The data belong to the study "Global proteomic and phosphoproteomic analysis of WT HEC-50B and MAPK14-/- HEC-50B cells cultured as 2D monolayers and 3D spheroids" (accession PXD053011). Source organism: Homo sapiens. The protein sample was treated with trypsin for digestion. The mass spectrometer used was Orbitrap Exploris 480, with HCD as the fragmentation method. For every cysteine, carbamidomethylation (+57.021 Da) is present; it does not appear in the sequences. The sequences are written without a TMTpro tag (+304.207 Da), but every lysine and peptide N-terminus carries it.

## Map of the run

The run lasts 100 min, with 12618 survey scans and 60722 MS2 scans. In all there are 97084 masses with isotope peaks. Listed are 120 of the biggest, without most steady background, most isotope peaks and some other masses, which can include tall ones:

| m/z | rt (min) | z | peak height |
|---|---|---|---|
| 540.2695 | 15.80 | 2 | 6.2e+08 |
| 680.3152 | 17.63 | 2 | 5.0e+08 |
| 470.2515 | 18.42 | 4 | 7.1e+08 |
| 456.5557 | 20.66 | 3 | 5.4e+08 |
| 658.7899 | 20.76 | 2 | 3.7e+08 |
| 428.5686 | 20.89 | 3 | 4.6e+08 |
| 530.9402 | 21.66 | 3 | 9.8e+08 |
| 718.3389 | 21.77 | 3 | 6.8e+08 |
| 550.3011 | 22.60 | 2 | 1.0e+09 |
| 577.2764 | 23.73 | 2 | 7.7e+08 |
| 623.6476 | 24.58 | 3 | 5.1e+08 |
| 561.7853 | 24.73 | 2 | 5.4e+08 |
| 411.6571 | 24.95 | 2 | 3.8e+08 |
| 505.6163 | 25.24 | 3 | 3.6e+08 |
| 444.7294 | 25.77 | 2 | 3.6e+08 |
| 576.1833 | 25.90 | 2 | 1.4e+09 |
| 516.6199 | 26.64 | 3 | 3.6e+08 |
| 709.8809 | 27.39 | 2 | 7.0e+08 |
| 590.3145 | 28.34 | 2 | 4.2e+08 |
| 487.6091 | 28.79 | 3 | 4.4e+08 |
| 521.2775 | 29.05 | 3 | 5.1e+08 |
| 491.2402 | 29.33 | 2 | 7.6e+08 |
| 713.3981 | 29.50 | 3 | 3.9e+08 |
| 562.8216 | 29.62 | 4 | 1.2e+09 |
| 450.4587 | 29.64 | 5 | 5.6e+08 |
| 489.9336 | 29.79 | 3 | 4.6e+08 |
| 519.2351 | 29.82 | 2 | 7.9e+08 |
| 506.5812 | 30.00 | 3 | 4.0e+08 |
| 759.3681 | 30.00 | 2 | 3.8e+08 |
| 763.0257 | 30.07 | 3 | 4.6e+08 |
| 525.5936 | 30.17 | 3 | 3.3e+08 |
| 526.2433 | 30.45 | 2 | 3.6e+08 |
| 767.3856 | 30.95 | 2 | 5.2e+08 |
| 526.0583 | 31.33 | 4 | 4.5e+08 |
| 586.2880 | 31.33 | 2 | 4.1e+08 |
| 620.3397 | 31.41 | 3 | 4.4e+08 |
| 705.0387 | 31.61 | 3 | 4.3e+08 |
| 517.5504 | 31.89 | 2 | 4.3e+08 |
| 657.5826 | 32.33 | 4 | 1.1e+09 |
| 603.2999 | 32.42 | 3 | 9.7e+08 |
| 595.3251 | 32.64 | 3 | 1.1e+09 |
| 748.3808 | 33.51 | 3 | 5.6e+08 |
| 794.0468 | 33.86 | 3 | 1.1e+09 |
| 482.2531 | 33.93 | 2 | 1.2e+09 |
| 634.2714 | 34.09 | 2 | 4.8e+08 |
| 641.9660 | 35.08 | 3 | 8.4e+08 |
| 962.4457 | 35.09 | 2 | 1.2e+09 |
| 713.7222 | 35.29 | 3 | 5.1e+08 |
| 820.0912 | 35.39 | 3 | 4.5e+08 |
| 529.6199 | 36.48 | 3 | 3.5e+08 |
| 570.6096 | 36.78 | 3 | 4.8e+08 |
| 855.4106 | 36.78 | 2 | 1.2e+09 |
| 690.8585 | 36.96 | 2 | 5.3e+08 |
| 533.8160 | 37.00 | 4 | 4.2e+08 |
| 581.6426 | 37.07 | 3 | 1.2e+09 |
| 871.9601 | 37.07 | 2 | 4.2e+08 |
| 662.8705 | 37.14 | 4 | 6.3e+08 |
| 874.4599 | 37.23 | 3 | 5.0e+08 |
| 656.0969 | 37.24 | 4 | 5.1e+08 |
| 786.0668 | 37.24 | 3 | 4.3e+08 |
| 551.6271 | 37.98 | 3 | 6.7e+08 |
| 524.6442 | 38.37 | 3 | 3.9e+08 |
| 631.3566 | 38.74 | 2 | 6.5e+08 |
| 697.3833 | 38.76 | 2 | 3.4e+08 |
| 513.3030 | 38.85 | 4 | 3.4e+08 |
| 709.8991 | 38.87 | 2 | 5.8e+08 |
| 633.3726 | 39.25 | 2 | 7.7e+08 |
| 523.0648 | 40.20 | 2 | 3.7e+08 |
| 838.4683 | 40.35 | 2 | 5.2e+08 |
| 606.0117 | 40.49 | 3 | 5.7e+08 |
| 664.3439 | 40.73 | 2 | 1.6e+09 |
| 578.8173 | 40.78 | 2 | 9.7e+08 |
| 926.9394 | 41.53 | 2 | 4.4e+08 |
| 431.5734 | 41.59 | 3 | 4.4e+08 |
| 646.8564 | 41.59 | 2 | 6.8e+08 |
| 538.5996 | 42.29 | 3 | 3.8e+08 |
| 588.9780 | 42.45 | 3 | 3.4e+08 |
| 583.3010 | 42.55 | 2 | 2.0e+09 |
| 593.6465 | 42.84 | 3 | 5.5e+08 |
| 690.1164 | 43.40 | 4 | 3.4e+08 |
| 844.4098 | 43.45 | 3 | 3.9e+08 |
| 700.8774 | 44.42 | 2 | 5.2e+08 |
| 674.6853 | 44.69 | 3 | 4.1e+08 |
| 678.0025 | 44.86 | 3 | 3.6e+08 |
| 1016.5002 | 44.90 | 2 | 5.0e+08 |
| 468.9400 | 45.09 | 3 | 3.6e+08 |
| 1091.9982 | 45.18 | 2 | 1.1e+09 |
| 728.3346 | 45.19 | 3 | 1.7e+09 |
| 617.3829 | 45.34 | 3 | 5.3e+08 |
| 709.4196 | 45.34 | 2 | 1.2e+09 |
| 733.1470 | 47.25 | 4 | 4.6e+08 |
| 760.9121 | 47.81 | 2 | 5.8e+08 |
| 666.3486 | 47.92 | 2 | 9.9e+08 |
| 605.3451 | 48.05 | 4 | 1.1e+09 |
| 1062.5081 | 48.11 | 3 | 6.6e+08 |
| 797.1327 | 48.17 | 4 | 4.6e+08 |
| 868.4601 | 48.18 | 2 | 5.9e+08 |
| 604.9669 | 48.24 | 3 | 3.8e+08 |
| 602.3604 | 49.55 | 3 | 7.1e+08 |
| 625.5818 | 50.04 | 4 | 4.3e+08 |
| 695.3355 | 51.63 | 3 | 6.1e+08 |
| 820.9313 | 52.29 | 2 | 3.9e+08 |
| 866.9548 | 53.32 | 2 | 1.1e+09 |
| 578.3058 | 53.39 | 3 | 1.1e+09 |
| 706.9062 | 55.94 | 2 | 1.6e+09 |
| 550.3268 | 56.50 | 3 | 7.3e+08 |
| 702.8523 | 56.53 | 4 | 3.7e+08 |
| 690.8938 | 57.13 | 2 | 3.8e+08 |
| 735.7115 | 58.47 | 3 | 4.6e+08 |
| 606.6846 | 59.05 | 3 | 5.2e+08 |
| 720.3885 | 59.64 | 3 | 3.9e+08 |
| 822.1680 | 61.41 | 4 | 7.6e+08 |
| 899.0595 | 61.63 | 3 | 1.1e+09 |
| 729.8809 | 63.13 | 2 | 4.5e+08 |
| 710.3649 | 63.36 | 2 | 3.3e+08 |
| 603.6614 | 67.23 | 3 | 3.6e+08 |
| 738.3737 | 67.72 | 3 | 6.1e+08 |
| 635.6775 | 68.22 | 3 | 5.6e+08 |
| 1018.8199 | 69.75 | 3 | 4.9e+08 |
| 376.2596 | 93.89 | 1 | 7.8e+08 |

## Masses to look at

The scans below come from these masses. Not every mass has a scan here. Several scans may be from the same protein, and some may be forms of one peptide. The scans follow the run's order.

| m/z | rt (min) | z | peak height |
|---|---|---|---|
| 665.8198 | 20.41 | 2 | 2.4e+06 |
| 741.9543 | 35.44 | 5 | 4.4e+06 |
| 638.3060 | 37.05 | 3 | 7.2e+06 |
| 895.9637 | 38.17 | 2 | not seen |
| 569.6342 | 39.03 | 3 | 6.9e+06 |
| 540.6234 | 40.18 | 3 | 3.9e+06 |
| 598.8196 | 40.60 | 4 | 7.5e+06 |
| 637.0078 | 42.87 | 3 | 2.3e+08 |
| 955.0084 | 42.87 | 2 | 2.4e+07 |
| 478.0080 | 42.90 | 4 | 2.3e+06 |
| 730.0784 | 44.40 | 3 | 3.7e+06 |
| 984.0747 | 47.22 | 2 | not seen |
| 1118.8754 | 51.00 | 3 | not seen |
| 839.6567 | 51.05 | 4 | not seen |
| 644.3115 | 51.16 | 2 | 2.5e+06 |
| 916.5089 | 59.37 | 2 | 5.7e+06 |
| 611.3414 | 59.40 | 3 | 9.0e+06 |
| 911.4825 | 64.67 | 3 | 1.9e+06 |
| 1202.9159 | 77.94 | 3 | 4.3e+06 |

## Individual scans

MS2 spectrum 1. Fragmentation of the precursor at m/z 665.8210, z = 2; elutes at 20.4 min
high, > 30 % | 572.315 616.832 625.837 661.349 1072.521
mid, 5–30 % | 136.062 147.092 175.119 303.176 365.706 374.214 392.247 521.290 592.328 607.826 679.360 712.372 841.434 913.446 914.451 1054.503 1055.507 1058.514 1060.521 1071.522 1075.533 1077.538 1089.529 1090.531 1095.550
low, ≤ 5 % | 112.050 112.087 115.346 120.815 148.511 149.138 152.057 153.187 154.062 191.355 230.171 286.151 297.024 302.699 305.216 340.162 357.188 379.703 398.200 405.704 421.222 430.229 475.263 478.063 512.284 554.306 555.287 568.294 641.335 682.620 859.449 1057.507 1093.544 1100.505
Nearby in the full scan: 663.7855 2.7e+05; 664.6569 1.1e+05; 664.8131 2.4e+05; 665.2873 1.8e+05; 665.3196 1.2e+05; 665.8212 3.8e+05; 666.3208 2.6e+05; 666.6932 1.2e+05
Best hit: SEAS[Phospho]PTAQR (0.99)
From: BRCA1-associated protein (BRAP, Q7Z569)
Peak annotations: 112.087 = immonium R-NH3; 175.119 = y1; 286.151 = y2-NH3; 303.176 = y2; 305.216 = whole tag; 357.188 = y3-NH3; 374.214 = y3; 392.247 = b1; 475.263 = y4; 521.290 = b2; 554.306 = y5-H2O; 555.287 = y5-NH3; 572.315 = y5; 592.328 = b3; 616.832 = precursor-H3PO4^2; 641.335 = y6-H3PO4; 661.349 = b4-H3PO4; 712.372 = y7-H3PO4; 859.449 = b6-H3PO4

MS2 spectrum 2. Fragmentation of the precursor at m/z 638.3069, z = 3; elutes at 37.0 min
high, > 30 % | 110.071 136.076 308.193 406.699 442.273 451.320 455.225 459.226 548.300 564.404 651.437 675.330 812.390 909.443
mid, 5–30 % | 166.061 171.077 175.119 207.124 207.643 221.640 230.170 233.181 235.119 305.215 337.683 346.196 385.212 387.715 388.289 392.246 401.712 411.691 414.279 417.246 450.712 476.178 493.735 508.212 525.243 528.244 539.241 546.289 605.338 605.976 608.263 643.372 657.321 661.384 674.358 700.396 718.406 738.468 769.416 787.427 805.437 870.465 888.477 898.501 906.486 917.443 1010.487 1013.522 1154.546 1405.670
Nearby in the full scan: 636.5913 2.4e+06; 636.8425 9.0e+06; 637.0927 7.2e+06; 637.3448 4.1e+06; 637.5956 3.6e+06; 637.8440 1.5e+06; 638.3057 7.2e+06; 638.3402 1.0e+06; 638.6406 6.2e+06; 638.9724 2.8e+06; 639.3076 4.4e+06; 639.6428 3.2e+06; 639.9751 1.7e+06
Best hit: SS[Phospho]SLGSTPHEELER (0.50) or SSS[Phospho]LGSTPHEELER (0.50)
From: Eukaryotic translation initiation factor 4E transporter (EIF4ENIF1, Q9NRA8)
Peak annotations for the first candidate: 110.071 = immonium H; 175.119 = y1; 305.215 = whole tag; 392.246 = b1; 406.699 = y6^2; 417.246 = y3; 455.225 = y7^2; 546.289 = y4; 548.300 = b3-H3PO4; 657.321 = y5-H2O; 661.384 = b4-H3PO4; 675.330 = y5; 718.406 = b5-H3PO4; 805.437 = b6-H3PO4; 812.390 = y6; 906.486 = b7-H3PO4; 909.443 = y7; 1010.487 = y8; 1154.546 = y10

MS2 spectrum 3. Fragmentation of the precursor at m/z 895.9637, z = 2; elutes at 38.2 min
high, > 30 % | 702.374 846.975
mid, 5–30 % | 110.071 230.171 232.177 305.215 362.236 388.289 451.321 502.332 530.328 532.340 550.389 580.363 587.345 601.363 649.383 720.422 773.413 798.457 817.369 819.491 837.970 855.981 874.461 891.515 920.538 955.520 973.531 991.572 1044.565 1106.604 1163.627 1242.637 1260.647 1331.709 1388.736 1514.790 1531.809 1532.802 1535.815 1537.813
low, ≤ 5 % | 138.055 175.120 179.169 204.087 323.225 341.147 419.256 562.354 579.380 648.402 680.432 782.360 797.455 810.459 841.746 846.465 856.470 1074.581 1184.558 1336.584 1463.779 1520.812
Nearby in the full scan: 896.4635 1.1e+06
Best hit: GPAGDATVAS[Phospho]EK (0.99)
From: Neutral amino acid transporter B(0) (SLC1A5, Q15758)
Peak annotations: 305.215 = whole tag; 341.147 = PAGD internal; 362.236 = b1; 451.321 = y1; 502.332 = a3; 530.328 = b3; 562.354 = y2-H2O; 580.363 = y2; 587.345 = b4; 649.383 = y3-H3PO4; 702.374 = b5; 720.422 = y4-H3PO4; 773.413 = b6; 819.491 = y5-H3PO4; 846.465 = a7; 846.975 = precursor-H3PO4^2; 874.461 = b7; 920.538 = y6-H3PO4; 955.520 = b8-H2O; 973.531 = b8; 991.572 = y7-H3PO4; 1044.565 = b9; 1106.604 = y8-H3PO4; 1163.627 = y9-H3PO4; 1242.637 = b11-H3PO4; 1331.709 = y11-H3PO4

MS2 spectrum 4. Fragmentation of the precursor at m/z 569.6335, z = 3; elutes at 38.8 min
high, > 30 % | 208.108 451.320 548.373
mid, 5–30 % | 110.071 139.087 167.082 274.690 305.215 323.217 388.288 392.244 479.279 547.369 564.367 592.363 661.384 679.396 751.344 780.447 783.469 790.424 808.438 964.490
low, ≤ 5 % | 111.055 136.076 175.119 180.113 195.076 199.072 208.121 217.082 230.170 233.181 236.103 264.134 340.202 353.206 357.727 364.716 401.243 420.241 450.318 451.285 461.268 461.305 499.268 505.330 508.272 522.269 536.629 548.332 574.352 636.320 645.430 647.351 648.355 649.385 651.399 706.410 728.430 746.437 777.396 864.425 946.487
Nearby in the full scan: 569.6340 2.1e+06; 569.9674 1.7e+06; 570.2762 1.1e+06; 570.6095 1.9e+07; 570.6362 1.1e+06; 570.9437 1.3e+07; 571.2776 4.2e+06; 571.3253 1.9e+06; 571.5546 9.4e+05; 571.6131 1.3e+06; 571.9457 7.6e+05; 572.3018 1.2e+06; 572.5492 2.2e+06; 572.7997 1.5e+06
Best hit: SSLSESS[Phospho]PPK (0.95)
From: LIM domain and actin-binding protein 1 (LIMA1, Q9UHB6)
Peak annotations: 199.072 = SE-H2O internal; 217.082 = SE internal; 274.690 = y2^2; 305.215 = whole tag; 323.217 = y3^2; 357.727 = y4-H3PO4^2; 392.244 = b1; 401.243 = y5-H3PO4^2; 451.285 = a2; 451.320 = y1; 461.268 = b2-H2O; 479.279 = b2; 548.373 = y2; 564.367 = a3; 574.352 = b3-H2O; 592.363 = b3; 645.430 = y3; 651.399 = a4; 661.384 = b4-H2O; 679.396 = b4; 780.447 = a5; 790.424 = b5-H2O; 808.438 = b5; 964.490 = b7-H3PO4

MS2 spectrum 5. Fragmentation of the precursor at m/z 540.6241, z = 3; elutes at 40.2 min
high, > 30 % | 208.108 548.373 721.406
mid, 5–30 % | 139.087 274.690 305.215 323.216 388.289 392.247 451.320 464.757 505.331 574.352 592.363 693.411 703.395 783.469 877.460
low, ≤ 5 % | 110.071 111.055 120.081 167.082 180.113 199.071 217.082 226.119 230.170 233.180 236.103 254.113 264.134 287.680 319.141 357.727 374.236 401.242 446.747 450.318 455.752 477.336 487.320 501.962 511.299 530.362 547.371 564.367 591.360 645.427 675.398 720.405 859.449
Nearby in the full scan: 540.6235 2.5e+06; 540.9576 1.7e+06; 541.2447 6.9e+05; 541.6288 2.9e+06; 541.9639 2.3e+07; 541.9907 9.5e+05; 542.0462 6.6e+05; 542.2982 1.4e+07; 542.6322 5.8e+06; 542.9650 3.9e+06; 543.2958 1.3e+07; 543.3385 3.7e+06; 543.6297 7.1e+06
Against scan 4, this peptide measures about 87.03 Da lighter. The peaks in common include scan 4's b1, y1, y2, y2^2, y3 and y3^2. Moved by the same mass: scan 4's b3 to 505.331 (b2 here), b4 to 592.363 (b3 here), b5 to 721.406 (b4 here).
Best hit: SLSESS[Phospho]PPK (0.98)
From: LIM domain and actin-binding protein 1 (LIMA1, Q9UHB6)
Peak annotations: 199.071 = SE-H2O internal; 217.082 = SE internal; 274.690 = y2^2; 305.215 = whole tag; 323.216 = y3^2; 357.727 = y4-H3PO4^2; 392.247 = b1; 401.242 = y5-H3PO4^2; 451.320 = y1; 477.336 = a2; 487.320 = b2-H2O; 505.331 = b2; 530.362 = y2-H2O; 548.373 = y2; 564.367 = a3; 574.352 = b3-H2O; 592.363 = b3; 645.427 = y3; 693.411 = a4; 703.395 = b4-H2O; 721.406 = b4; 877.460 = b6-H3PO4

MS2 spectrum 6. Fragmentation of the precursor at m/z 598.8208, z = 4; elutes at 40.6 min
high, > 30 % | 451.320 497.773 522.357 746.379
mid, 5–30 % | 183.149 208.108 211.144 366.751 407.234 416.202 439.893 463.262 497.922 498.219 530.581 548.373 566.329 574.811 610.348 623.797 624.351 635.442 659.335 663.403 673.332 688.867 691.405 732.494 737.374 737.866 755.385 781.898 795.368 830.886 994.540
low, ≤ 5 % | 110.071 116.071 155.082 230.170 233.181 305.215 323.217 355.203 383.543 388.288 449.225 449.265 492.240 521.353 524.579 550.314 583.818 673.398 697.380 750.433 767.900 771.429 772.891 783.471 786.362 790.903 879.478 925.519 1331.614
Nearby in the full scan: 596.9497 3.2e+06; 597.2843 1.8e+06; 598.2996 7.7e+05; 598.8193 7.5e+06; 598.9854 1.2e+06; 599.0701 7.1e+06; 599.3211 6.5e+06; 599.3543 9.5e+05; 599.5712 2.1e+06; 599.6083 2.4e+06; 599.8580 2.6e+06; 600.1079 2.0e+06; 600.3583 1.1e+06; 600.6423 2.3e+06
Best hit: RETPHS[Phospho]PGVEDAPIAK (0.99)
From: LIM domain and actin-binding protein 1 (LIMA1, Q9UHB6)
Peak annotations: 110.071 = immonium H; 155.082 = PG internal; 183.149 = PI-CO internal; 211.144 = PI internal; 305.215 = whole tag; 366.751 = y4^2; 416.202 = b8^3; 449.225 = b9^3; 451.320 = y1; 463.262 = b5^2; 492.240 = b10^3; 497.773 = b6-H3PO4^2; 498.219 = PGVED internal; 522.357 = y2; 530.581 = b11^3; 574.811 = b8-H3PO4^2; 623.797 = b8^2; 624.351 = b9-H3PO4^2; 635.442 = y3; 673.332 = b9^2; 673.398 = b3-H2O; 688.867 = b10-H3PO4^2; 691.405 = b3; 732.494 = y4; 746.379 = b11-H3PO4^2; 771.429 = b4-NH3; 781.898 = b12-H3PO4^2; 786.362 = b11-H2O^2; 795.368 = b11^2; 830.886 = b12^2; 925.519 = b5; 994.540 = b6-H3PO4

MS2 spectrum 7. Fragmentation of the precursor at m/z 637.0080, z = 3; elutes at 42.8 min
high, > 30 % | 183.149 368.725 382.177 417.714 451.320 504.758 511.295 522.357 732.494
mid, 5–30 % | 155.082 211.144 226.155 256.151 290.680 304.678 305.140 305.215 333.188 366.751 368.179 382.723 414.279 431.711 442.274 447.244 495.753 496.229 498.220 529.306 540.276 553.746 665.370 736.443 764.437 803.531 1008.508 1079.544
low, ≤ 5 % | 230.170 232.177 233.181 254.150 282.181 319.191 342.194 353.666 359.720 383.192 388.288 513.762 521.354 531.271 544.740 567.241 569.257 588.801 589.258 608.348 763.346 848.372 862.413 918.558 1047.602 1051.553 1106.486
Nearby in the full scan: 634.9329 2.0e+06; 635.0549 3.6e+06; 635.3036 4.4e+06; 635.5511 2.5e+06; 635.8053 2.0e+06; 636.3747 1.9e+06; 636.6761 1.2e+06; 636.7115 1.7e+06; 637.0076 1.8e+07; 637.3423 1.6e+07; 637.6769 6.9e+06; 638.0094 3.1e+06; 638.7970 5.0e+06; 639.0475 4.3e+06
Against scan 6, this peptide measures about 483.25 Da lighter. Recurring here: scan 6's y1, y2, y4 and y4^2. Moved by the same mass, divided by the ion's charge: that scan's b5 to 442.274 (b1 here), b8^2 to 382.177 (b4^2 here), b9^2 to 431.711 (b5^2 here), b11^2 to 553.746 (b7^2 here).
Best hit: HS[Phospho]PGVEDAPIAK (0.99)
From: LIM domain and actin-binding protein 1 (LIMA1, Q9UHB6)
Peak annotations: 155.082 = PG internal; 183.149 = PI-CO internal; 211.144 = PI internal; 254.150 = PGV internal; 256.151 = b2-H3PO4^2; 282.181 = API internal; 304.678 = b3-H3PO4^2; 305.140 = b2^2; 305.215 = whole tag; 333.188 = b4-H3PO4^2; 353.666 = b3^2; 366.751 = y4^2; 382.177 = b4^2; 382.723 = b5-H3PO4^2; 383.192 = PGVE internal; 414.279 = a1; 431.711 = b5^2; 442.274 = b1; 447.244 = b6-H3PO4^2; 451.320 = y1; 496.229 = b6^2; 498.220 = PGVED internal; 504.758 = b7-H3PO4^2; 511.295 = b2-H3PO4; 522.357 = y2; 540.276 = b8-H3PO4^2; 544.740 = b7-H2O^2; 553.746 = b7^2; 569.257 = PGVEDA internal; 588.801 = b9-H3PO4^2; 608.348 = b3-H3PO4; 665.370 = b4-H3PO4; 732.494 = y4; 763.346 = b4; 764.437 = b5-H3PO4; 803.531 = y5; 862.413 = b5; 918.558 = y6; 1008.508 = b7-H3PO4; 1047.602 = y7; 1079.544 = b8-H3PO4; 1106.486 = b7

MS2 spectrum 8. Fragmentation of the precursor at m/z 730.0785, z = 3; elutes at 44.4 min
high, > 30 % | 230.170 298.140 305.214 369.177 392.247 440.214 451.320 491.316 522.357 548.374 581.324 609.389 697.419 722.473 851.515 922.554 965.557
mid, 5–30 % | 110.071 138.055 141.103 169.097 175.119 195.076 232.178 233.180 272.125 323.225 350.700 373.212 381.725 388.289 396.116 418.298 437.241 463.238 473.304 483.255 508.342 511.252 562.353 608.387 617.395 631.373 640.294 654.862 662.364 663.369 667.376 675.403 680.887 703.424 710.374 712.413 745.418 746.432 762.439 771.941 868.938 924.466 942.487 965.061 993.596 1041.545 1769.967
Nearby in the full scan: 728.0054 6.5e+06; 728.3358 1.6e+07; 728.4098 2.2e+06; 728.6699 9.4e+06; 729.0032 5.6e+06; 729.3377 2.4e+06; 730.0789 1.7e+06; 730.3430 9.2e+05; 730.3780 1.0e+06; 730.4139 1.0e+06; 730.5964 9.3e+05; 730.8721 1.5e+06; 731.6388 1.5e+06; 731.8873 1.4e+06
Best hit: SFQSTSVKS[Phospho]PK (0.99)
From: LIM domain and actin-binding protein 1 (LIMA1, Q9UHB6)
Peak annotations: 305.214 = whole tag; 392.247 = b1; 451.320 = y1; 548.374 = y2; 617.395 = y3-H3PO4; 667.376 = b3; 697.419 = precursor-H3PO4^3; 771.941 = b9-H3PO4^2; 942.487 = b6

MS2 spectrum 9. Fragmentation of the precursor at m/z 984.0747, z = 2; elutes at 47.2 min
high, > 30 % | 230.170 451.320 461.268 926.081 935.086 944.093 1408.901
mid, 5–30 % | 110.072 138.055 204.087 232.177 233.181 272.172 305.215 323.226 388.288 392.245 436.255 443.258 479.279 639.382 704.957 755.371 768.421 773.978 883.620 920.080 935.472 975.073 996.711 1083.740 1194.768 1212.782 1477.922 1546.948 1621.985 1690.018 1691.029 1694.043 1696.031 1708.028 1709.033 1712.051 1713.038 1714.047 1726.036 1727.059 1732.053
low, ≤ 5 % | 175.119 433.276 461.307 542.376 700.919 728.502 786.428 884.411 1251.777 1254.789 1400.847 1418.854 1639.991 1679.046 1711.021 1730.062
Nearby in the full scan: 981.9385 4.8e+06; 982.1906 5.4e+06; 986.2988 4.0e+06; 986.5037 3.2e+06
Best hit: SS[Phospho]PVESLKK (0.99)
From: Eukaryotic translation initiation factor 4E transporter (EIF4ENIF1, Q9NRA8)
Peak annotations: 305.215 = whole tag; 392.245 = b1; 451.320 = y1; 461.268 = b2-H3PO4; 542.376 = y4^2; 704.957 = y7^2; 755.371 = b4; 786.428 = b5-H3PO4; 883.620 = y2; 884.411 = b5; 935.086 = precursor-H3PO4^2; 975.073 = precursor-H2O^2; 996.711 = y3; 1083.740 = y4; 1194.768 = y5-H2O; 1212.782 = y5; 1408.901 = y7; 1418.854 = b8-H3PO4; 1477.922 = y8-H3PO4

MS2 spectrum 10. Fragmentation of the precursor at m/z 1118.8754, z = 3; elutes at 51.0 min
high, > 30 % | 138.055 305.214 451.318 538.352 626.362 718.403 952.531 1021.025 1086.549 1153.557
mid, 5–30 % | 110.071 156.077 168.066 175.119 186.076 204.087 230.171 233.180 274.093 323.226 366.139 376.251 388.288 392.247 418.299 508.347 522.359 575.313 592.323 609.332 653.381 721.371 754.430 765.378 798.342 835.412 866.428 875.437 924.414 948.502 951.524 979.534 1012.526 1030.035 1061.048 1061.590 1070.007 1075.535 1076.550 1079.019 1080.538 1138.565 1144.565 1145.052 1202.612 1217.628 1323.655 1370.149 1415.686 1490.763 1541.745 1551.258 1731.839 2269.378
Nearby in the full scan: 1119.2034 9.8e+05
Best hit: ASEENLLSSSSVPSADRDSS[Phospho]PTTNSK (0.60) or ASEENLLSSSSVPSADRDS[Phospho]SPTTNSK (0.10)
From: Eukaryotic translation initiation factor 4E transporter (EIF4ENIF1, Q9NRA8), if the peptide is right
Peak annotations for the first candidate: 305.214 = whole tag; 376.251 = b1; 451.318 = y1; 538.352 = y2; 592.323 = b3; 721.371 = b4; 835.412 = b5; 948.502 = b6; 1061.590 = b7; 1075.535 = b18^2; 1153.557 = b20-H3PO4^2; 1217.628 = b9-H2O; 1490.763 = b12-H2O

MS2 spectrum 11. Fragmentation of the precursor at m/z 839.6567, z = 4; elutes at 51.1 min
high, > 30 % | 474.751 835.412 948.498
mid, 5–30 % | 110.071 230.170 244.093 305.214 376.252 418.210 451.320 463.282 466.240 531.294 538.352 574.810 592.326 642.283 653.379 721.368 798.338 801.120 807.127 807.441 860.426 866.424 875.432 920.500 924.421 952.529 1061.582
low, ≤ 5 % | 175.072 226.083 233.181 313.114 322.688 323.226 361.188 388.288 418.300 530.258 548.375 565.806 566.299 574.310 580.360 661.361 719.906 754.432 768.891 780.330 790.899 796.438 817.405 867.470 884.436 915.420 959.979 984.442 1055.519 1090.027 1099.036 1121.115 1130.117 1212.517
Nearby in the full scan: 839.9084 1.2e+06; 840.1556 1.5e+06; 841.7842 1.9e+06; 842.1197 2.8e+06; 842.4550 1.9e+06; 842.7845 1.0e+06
Best hit: ASEENLLSS[Phospho]SSVPSADRDSSPTTN[Deamidated]SK (0.90)
From: Eukaryotic translation initiation factor 4E transporter (EIF4ENIF1, Q9NRA8)
Peak annotations: 175.072 = SS internal; 226.083 = EN-H2O internal; 244.093 = EN internal; 305.214 = whole tag; 376.252 = b1; 451.320 = y1; 463.282 = b2; 538.352 = y2; 574.310 = b3-H2O; 592.326 = b3; 642.283 = PSADRD internal; 653.379 = y3; 721.368 = b4; 754.432 = y4; 817.405 = b5-H2O; 835.412 = b5; 875.432 = y14-H2O^2; 884.436 = y14^2; 920.500 = a6; 948.498 = b6; 952.529 = y6; 1055.519 = y18-H3PO4^2; 1061.582 = b7; 1099.036 = y19-H3PO4^2

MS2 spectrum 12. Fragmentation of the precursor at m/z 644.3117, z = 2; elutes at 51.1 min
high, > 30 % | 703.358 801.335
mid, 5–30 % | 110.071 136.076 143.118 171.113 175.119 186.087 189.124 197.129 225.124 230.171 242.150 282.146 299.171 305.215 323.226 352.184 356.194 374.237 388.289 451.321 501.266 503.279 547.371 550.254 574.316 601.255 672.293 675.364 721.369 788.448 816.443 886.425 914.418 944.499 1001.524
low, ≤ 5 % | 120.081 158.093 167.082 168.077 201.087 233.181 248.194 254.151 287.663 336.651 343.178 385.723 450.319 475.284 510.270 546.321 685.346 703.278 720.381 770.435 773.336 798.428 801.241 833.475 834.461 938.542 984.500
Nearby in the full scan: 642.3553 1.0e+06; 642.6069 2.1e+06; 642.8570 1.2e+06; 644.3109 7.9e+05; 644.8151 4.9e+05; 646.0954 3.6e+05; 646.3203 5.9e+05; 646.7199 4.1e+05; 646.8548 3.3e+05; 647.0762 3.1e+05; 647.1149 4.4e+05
Best hit: S[Phospho]EAELQGLG (0.99)
From: SH2 domain-containing protein 5 (SH2D5, Q6ZV89)
Peak annotations: 158.093 = QG-CO internal; 171.113 = y2-H2O; 186.087 = QG internal; 189.124 = y2; 201.087 = EA internal; 242.150 = LQ internal; 299.171 = LQG internal; 305.215 = whole tag; 356.194 = y4-H2O; 503.279 = b2-H3PO4; 574.316 = b3-H3PO4; 601.255 = b2; 672.293 = b3; 703.358 = b4-H3PO4; 773.336 = a4; 801.335 = b4; 816.443 = b5-H3PO4; 886.425 = a5; 914.418 = b5; 944.499 = b6-H3PO4; 1001.524 = b7-H3PO4

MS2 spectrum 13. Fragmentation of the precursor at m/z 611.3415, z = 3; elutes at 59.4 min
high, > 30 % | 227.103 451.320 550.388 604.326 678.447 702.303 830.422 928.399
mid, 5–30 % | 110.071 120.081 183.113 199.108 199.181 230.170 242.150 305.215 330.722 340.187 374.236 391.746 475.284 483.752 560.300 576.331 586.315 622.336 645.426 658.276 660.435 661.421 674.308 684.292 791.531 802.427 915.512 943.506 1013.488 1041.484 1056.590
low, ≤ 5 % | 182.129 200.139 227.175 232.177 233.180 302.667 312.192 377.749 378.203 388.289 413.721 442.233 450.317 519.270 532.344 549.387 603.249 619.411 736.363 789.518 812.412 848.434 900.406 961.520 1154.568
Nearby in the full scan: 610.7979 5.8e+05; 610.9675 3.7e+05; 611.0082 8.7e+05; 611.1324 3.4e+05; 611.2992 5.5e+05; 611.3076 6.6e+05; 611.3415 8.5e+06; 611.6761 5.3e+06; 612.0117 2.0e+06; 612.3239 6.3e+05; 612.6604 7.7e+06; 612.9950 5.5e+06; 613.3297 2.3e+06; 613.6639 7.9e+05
Best hit: S[Phospho]TEPELIQVK (0.85) or ST[Phospho]EPELIQVK (0.10)
From: Neutral amino acid transporter B(0) (SLC1A5, Q15758)
Peak annotations for the first candidate: 199.108 = EP-CO internal; 199.181 = LI-CO internal; 227.103 = EP internal; 227.175 = LI internal; 242.150 = IQ internal; 305.215 = whole tag; 340.187 = PEL internal; 451.320 = y1; 475.284 = b2-H3PO4; 550.388 = y2; 604.326 = b3-H3PO4; 660.435 = y3-H2O; 661.421 = y3-NH3; 674.308 = a3; 678.447 = y3; 684.292 = b3-H2O; 702.303 = b3; 791.531 = y4; 830.422 = b5-H3PO4; 900.406 = a5; 928.399 = b5; 943.506 = b6-H3PO4; 1013.488 = a6; 1041.484 = b6; 1056.590 = b7-H3PO4; 1154.568 = b7

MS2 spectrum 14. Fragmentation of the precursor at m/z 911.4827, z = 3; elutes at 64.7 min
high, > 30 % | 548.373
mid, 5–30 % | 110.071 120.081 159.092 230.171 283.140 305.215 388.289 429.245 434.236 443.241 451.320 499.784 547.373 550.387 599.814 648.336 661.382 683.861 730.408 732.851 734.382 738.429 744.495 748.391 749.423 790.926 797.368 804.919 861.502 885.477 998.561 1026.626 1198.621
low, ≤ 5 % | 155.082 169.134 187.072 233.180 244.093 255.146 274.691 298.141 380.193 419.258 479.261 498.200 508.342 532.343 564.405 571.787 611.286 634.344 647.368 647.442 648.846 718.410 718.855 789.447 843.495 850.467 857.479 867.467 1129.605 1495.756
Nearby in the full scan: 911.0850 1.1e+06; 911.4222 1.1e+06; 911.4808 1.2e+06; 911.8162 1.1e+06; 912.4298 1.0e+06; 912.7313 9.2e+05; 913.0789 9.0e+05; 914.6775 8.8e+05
Best hit: NLESHLMS[Phospho]PAEIPGQPVPK (0.99)
From: Eukaryotic translation initiation factor 4E transporter (EIF4ENIF1, Q9NRA8)
Peak annotations: 110.071 = immonium H; 155.082 = PG internal; 274.691 = y2^2; 283.140 = PGQ internal; 298.141 = PAE internal; 305.215 = whole tag; 380.193 = PGQP internal; 419.258 = b1; 434.236 = b5-H2O^2; 443.241 = b5^2; 451.320 = y1; 479.261 = PGQPV internal; 499.784 = b6^2; 532.343 = b2; 548.373 = y2; 599.814 = b8-H3PO4^2; 647.442 = y3; 648.336 = b9-H3PO4^2; 661.382 = b3; 683.861 = b10-H3PO4^2; 730.408 = b4-H2O; 732.851 = b10^2; 744.495 = y4; 797.368 = b11^2; 804.919 = b12-H3PO4^2; 857.479 = a5; 867.467 = b5-H2O; 885.477 = b5; 998.561 = b6; 1026.626 = y7; 1129.605 = b7; 1198.621 = b8-H3PO4; 1495.756 = b11-H3PO4

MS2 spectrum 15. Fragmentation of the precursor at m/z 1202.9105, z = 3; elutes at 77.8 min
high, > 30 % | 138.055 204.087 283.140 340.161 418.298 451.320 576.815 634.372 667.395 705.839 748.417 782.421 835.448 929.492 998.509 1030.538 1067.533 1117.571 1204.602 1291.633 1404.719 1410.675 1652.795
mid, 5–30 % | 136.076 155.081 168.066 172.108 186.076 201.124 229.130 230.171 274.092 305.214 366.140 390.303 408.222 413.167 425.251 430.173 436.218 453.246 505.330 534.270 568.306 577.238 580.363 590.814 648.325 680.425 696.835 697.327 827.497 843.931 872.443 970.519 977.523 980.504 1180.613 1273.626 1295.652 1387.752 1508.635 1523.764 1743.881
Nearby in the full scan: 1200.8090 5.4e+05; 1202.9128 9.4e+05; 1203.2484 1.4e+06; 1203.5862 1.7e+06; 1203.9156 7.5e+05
Best hit: ISENSYS[Phospho]LDDLEIGPGQLSSSTFDSEK (0.99)
From: LIM domain and actin-binding protein 1 (LIMA1, Q9UHB6)
Peak annotations: 136.076 = immonium Y; 155.081 = GP internal; 201.124 = LS internal; 283.140 = PGQ internal; 305.214 = whole tag; 340.161 = GPGQ internal; 390.303 = a1; 418.298 = b1; 451.320 = y1; 505.330 = b2; 580.363 = y2; 634.372 = b3; 667.395 = y3; 748.417 = b4; 782.421 = y4; 835.448 = b5; 843.931 = y13^2; 872.443 = y14^2; 929.492 = y5; 970.519 = a6; 980.504 = b6-H2O; 998.509 = b6; 1030.538 = y6; 1067.533 = b7-H3PO4; 1117.571 = y7; 1180.613 = b8-H3PO4; 1204.602 = y8; 1273.626 = y9-H2O; 1291.633 = y9; 1295.652 = b9-H3PO4; 1404.719 = y10; 1410.675 = b10-H3PO4; 1508.635 = b10; 1523.764 = b11-H3PO4; 1652.795 = b12-H3PO4; 1743.881 = y14

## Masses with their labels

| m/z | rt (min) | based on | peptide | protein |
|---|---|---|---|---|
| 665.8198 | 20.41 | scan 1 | SEAS[Phospho]PTAQR | BRAP |
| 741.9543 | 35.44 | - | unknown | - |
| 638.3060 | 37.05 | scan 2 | SS[Phospho]SLGSTPHEELER (site uncertain) | EIF4ENIF1 |
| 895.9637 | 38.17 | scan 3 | GPAGDATVAS[Phospho]EK | SLC1A5 |
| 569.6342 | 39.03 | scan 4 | SSLSESS[Phospho]PPK | LIMA1 |
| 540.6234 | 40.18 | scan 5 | SLSESS[Phospho]PPK | LIMA1 |
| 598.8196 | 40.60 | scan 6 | RETPHS[Phospho]PGVEDAPIAK | LIMA1 |
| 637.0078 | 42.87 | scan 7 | HS[Phospho]PGVEDAPIAK | LIMA1 |
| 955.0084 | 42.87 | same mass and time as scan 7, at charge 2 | HS[Phospho]PGVEDAPIAK | LIMA1 |
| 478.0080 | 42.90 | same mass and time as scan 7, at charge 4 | HS[Phospho]PGVEDAPIAK | LIMA1 |
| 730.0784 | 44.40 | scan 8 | SFQSTSVKS[Phospho]PK | LIMA1 |
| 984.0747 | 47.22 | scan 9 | SS[Phospho]PVESLKK | EIF4ENIF1 |
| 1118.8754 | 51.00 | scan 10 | ASEENLLSSSSVPSADRDSS[Phospho]PTTNSK (uncertain) | EIF4ENIF1, if the peptide is right |
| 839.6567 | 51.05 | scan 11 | ASEENLLSS[Phospho]SSVPSADRDSSPTTN[Deamidated]SK | EIF4ENIF1 |
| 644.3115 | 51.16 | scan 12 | S[Phospho]EAELQGLG | SH2D5 |
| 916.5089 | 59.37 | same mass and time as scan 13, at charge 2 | S[Phospho]TEPELIQVK (site uncertain) | SLC1A5 |
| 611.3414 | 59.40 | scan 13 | S[Phospho]TEPELIQVK (site uncertain) | SLC1A5 |
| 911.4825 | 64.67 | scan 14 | NLESHLMS[Phospho]PAEIPGQPVPK | EIF4ENIF1 |
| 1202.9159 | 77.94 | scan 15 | ISENSYS[Phospho]LDDLEIGPGQLSSSTFDSEK | LIMA1 |

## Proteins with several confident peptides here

- Scans 2, 9, 11 and 14: 4 peptides of Eukaryotic translation initiation factor 4E transporter (EIF4ENIF1, Q9NRA8). These scans cover residues 77-85, 351-364, 506-524 and 733-758 of its 985 residues. Scan 10 may belong here too.
- Scans 3 and 13: 2 peptides of Neutral amino acid transporter B(0) (SLC1A5, Q15758). These scans cover residues 493-502 and 526-537 of its 541 residues.
- Scans 4, 5, 6, 7, 8 and 15: 6 peptides of LIM domain and actin-binding protein 1 (LIMA1, Q9UHB6). These scans cover residues 224-250, 368-377, 485-500 and 596-606 of its 759 residues.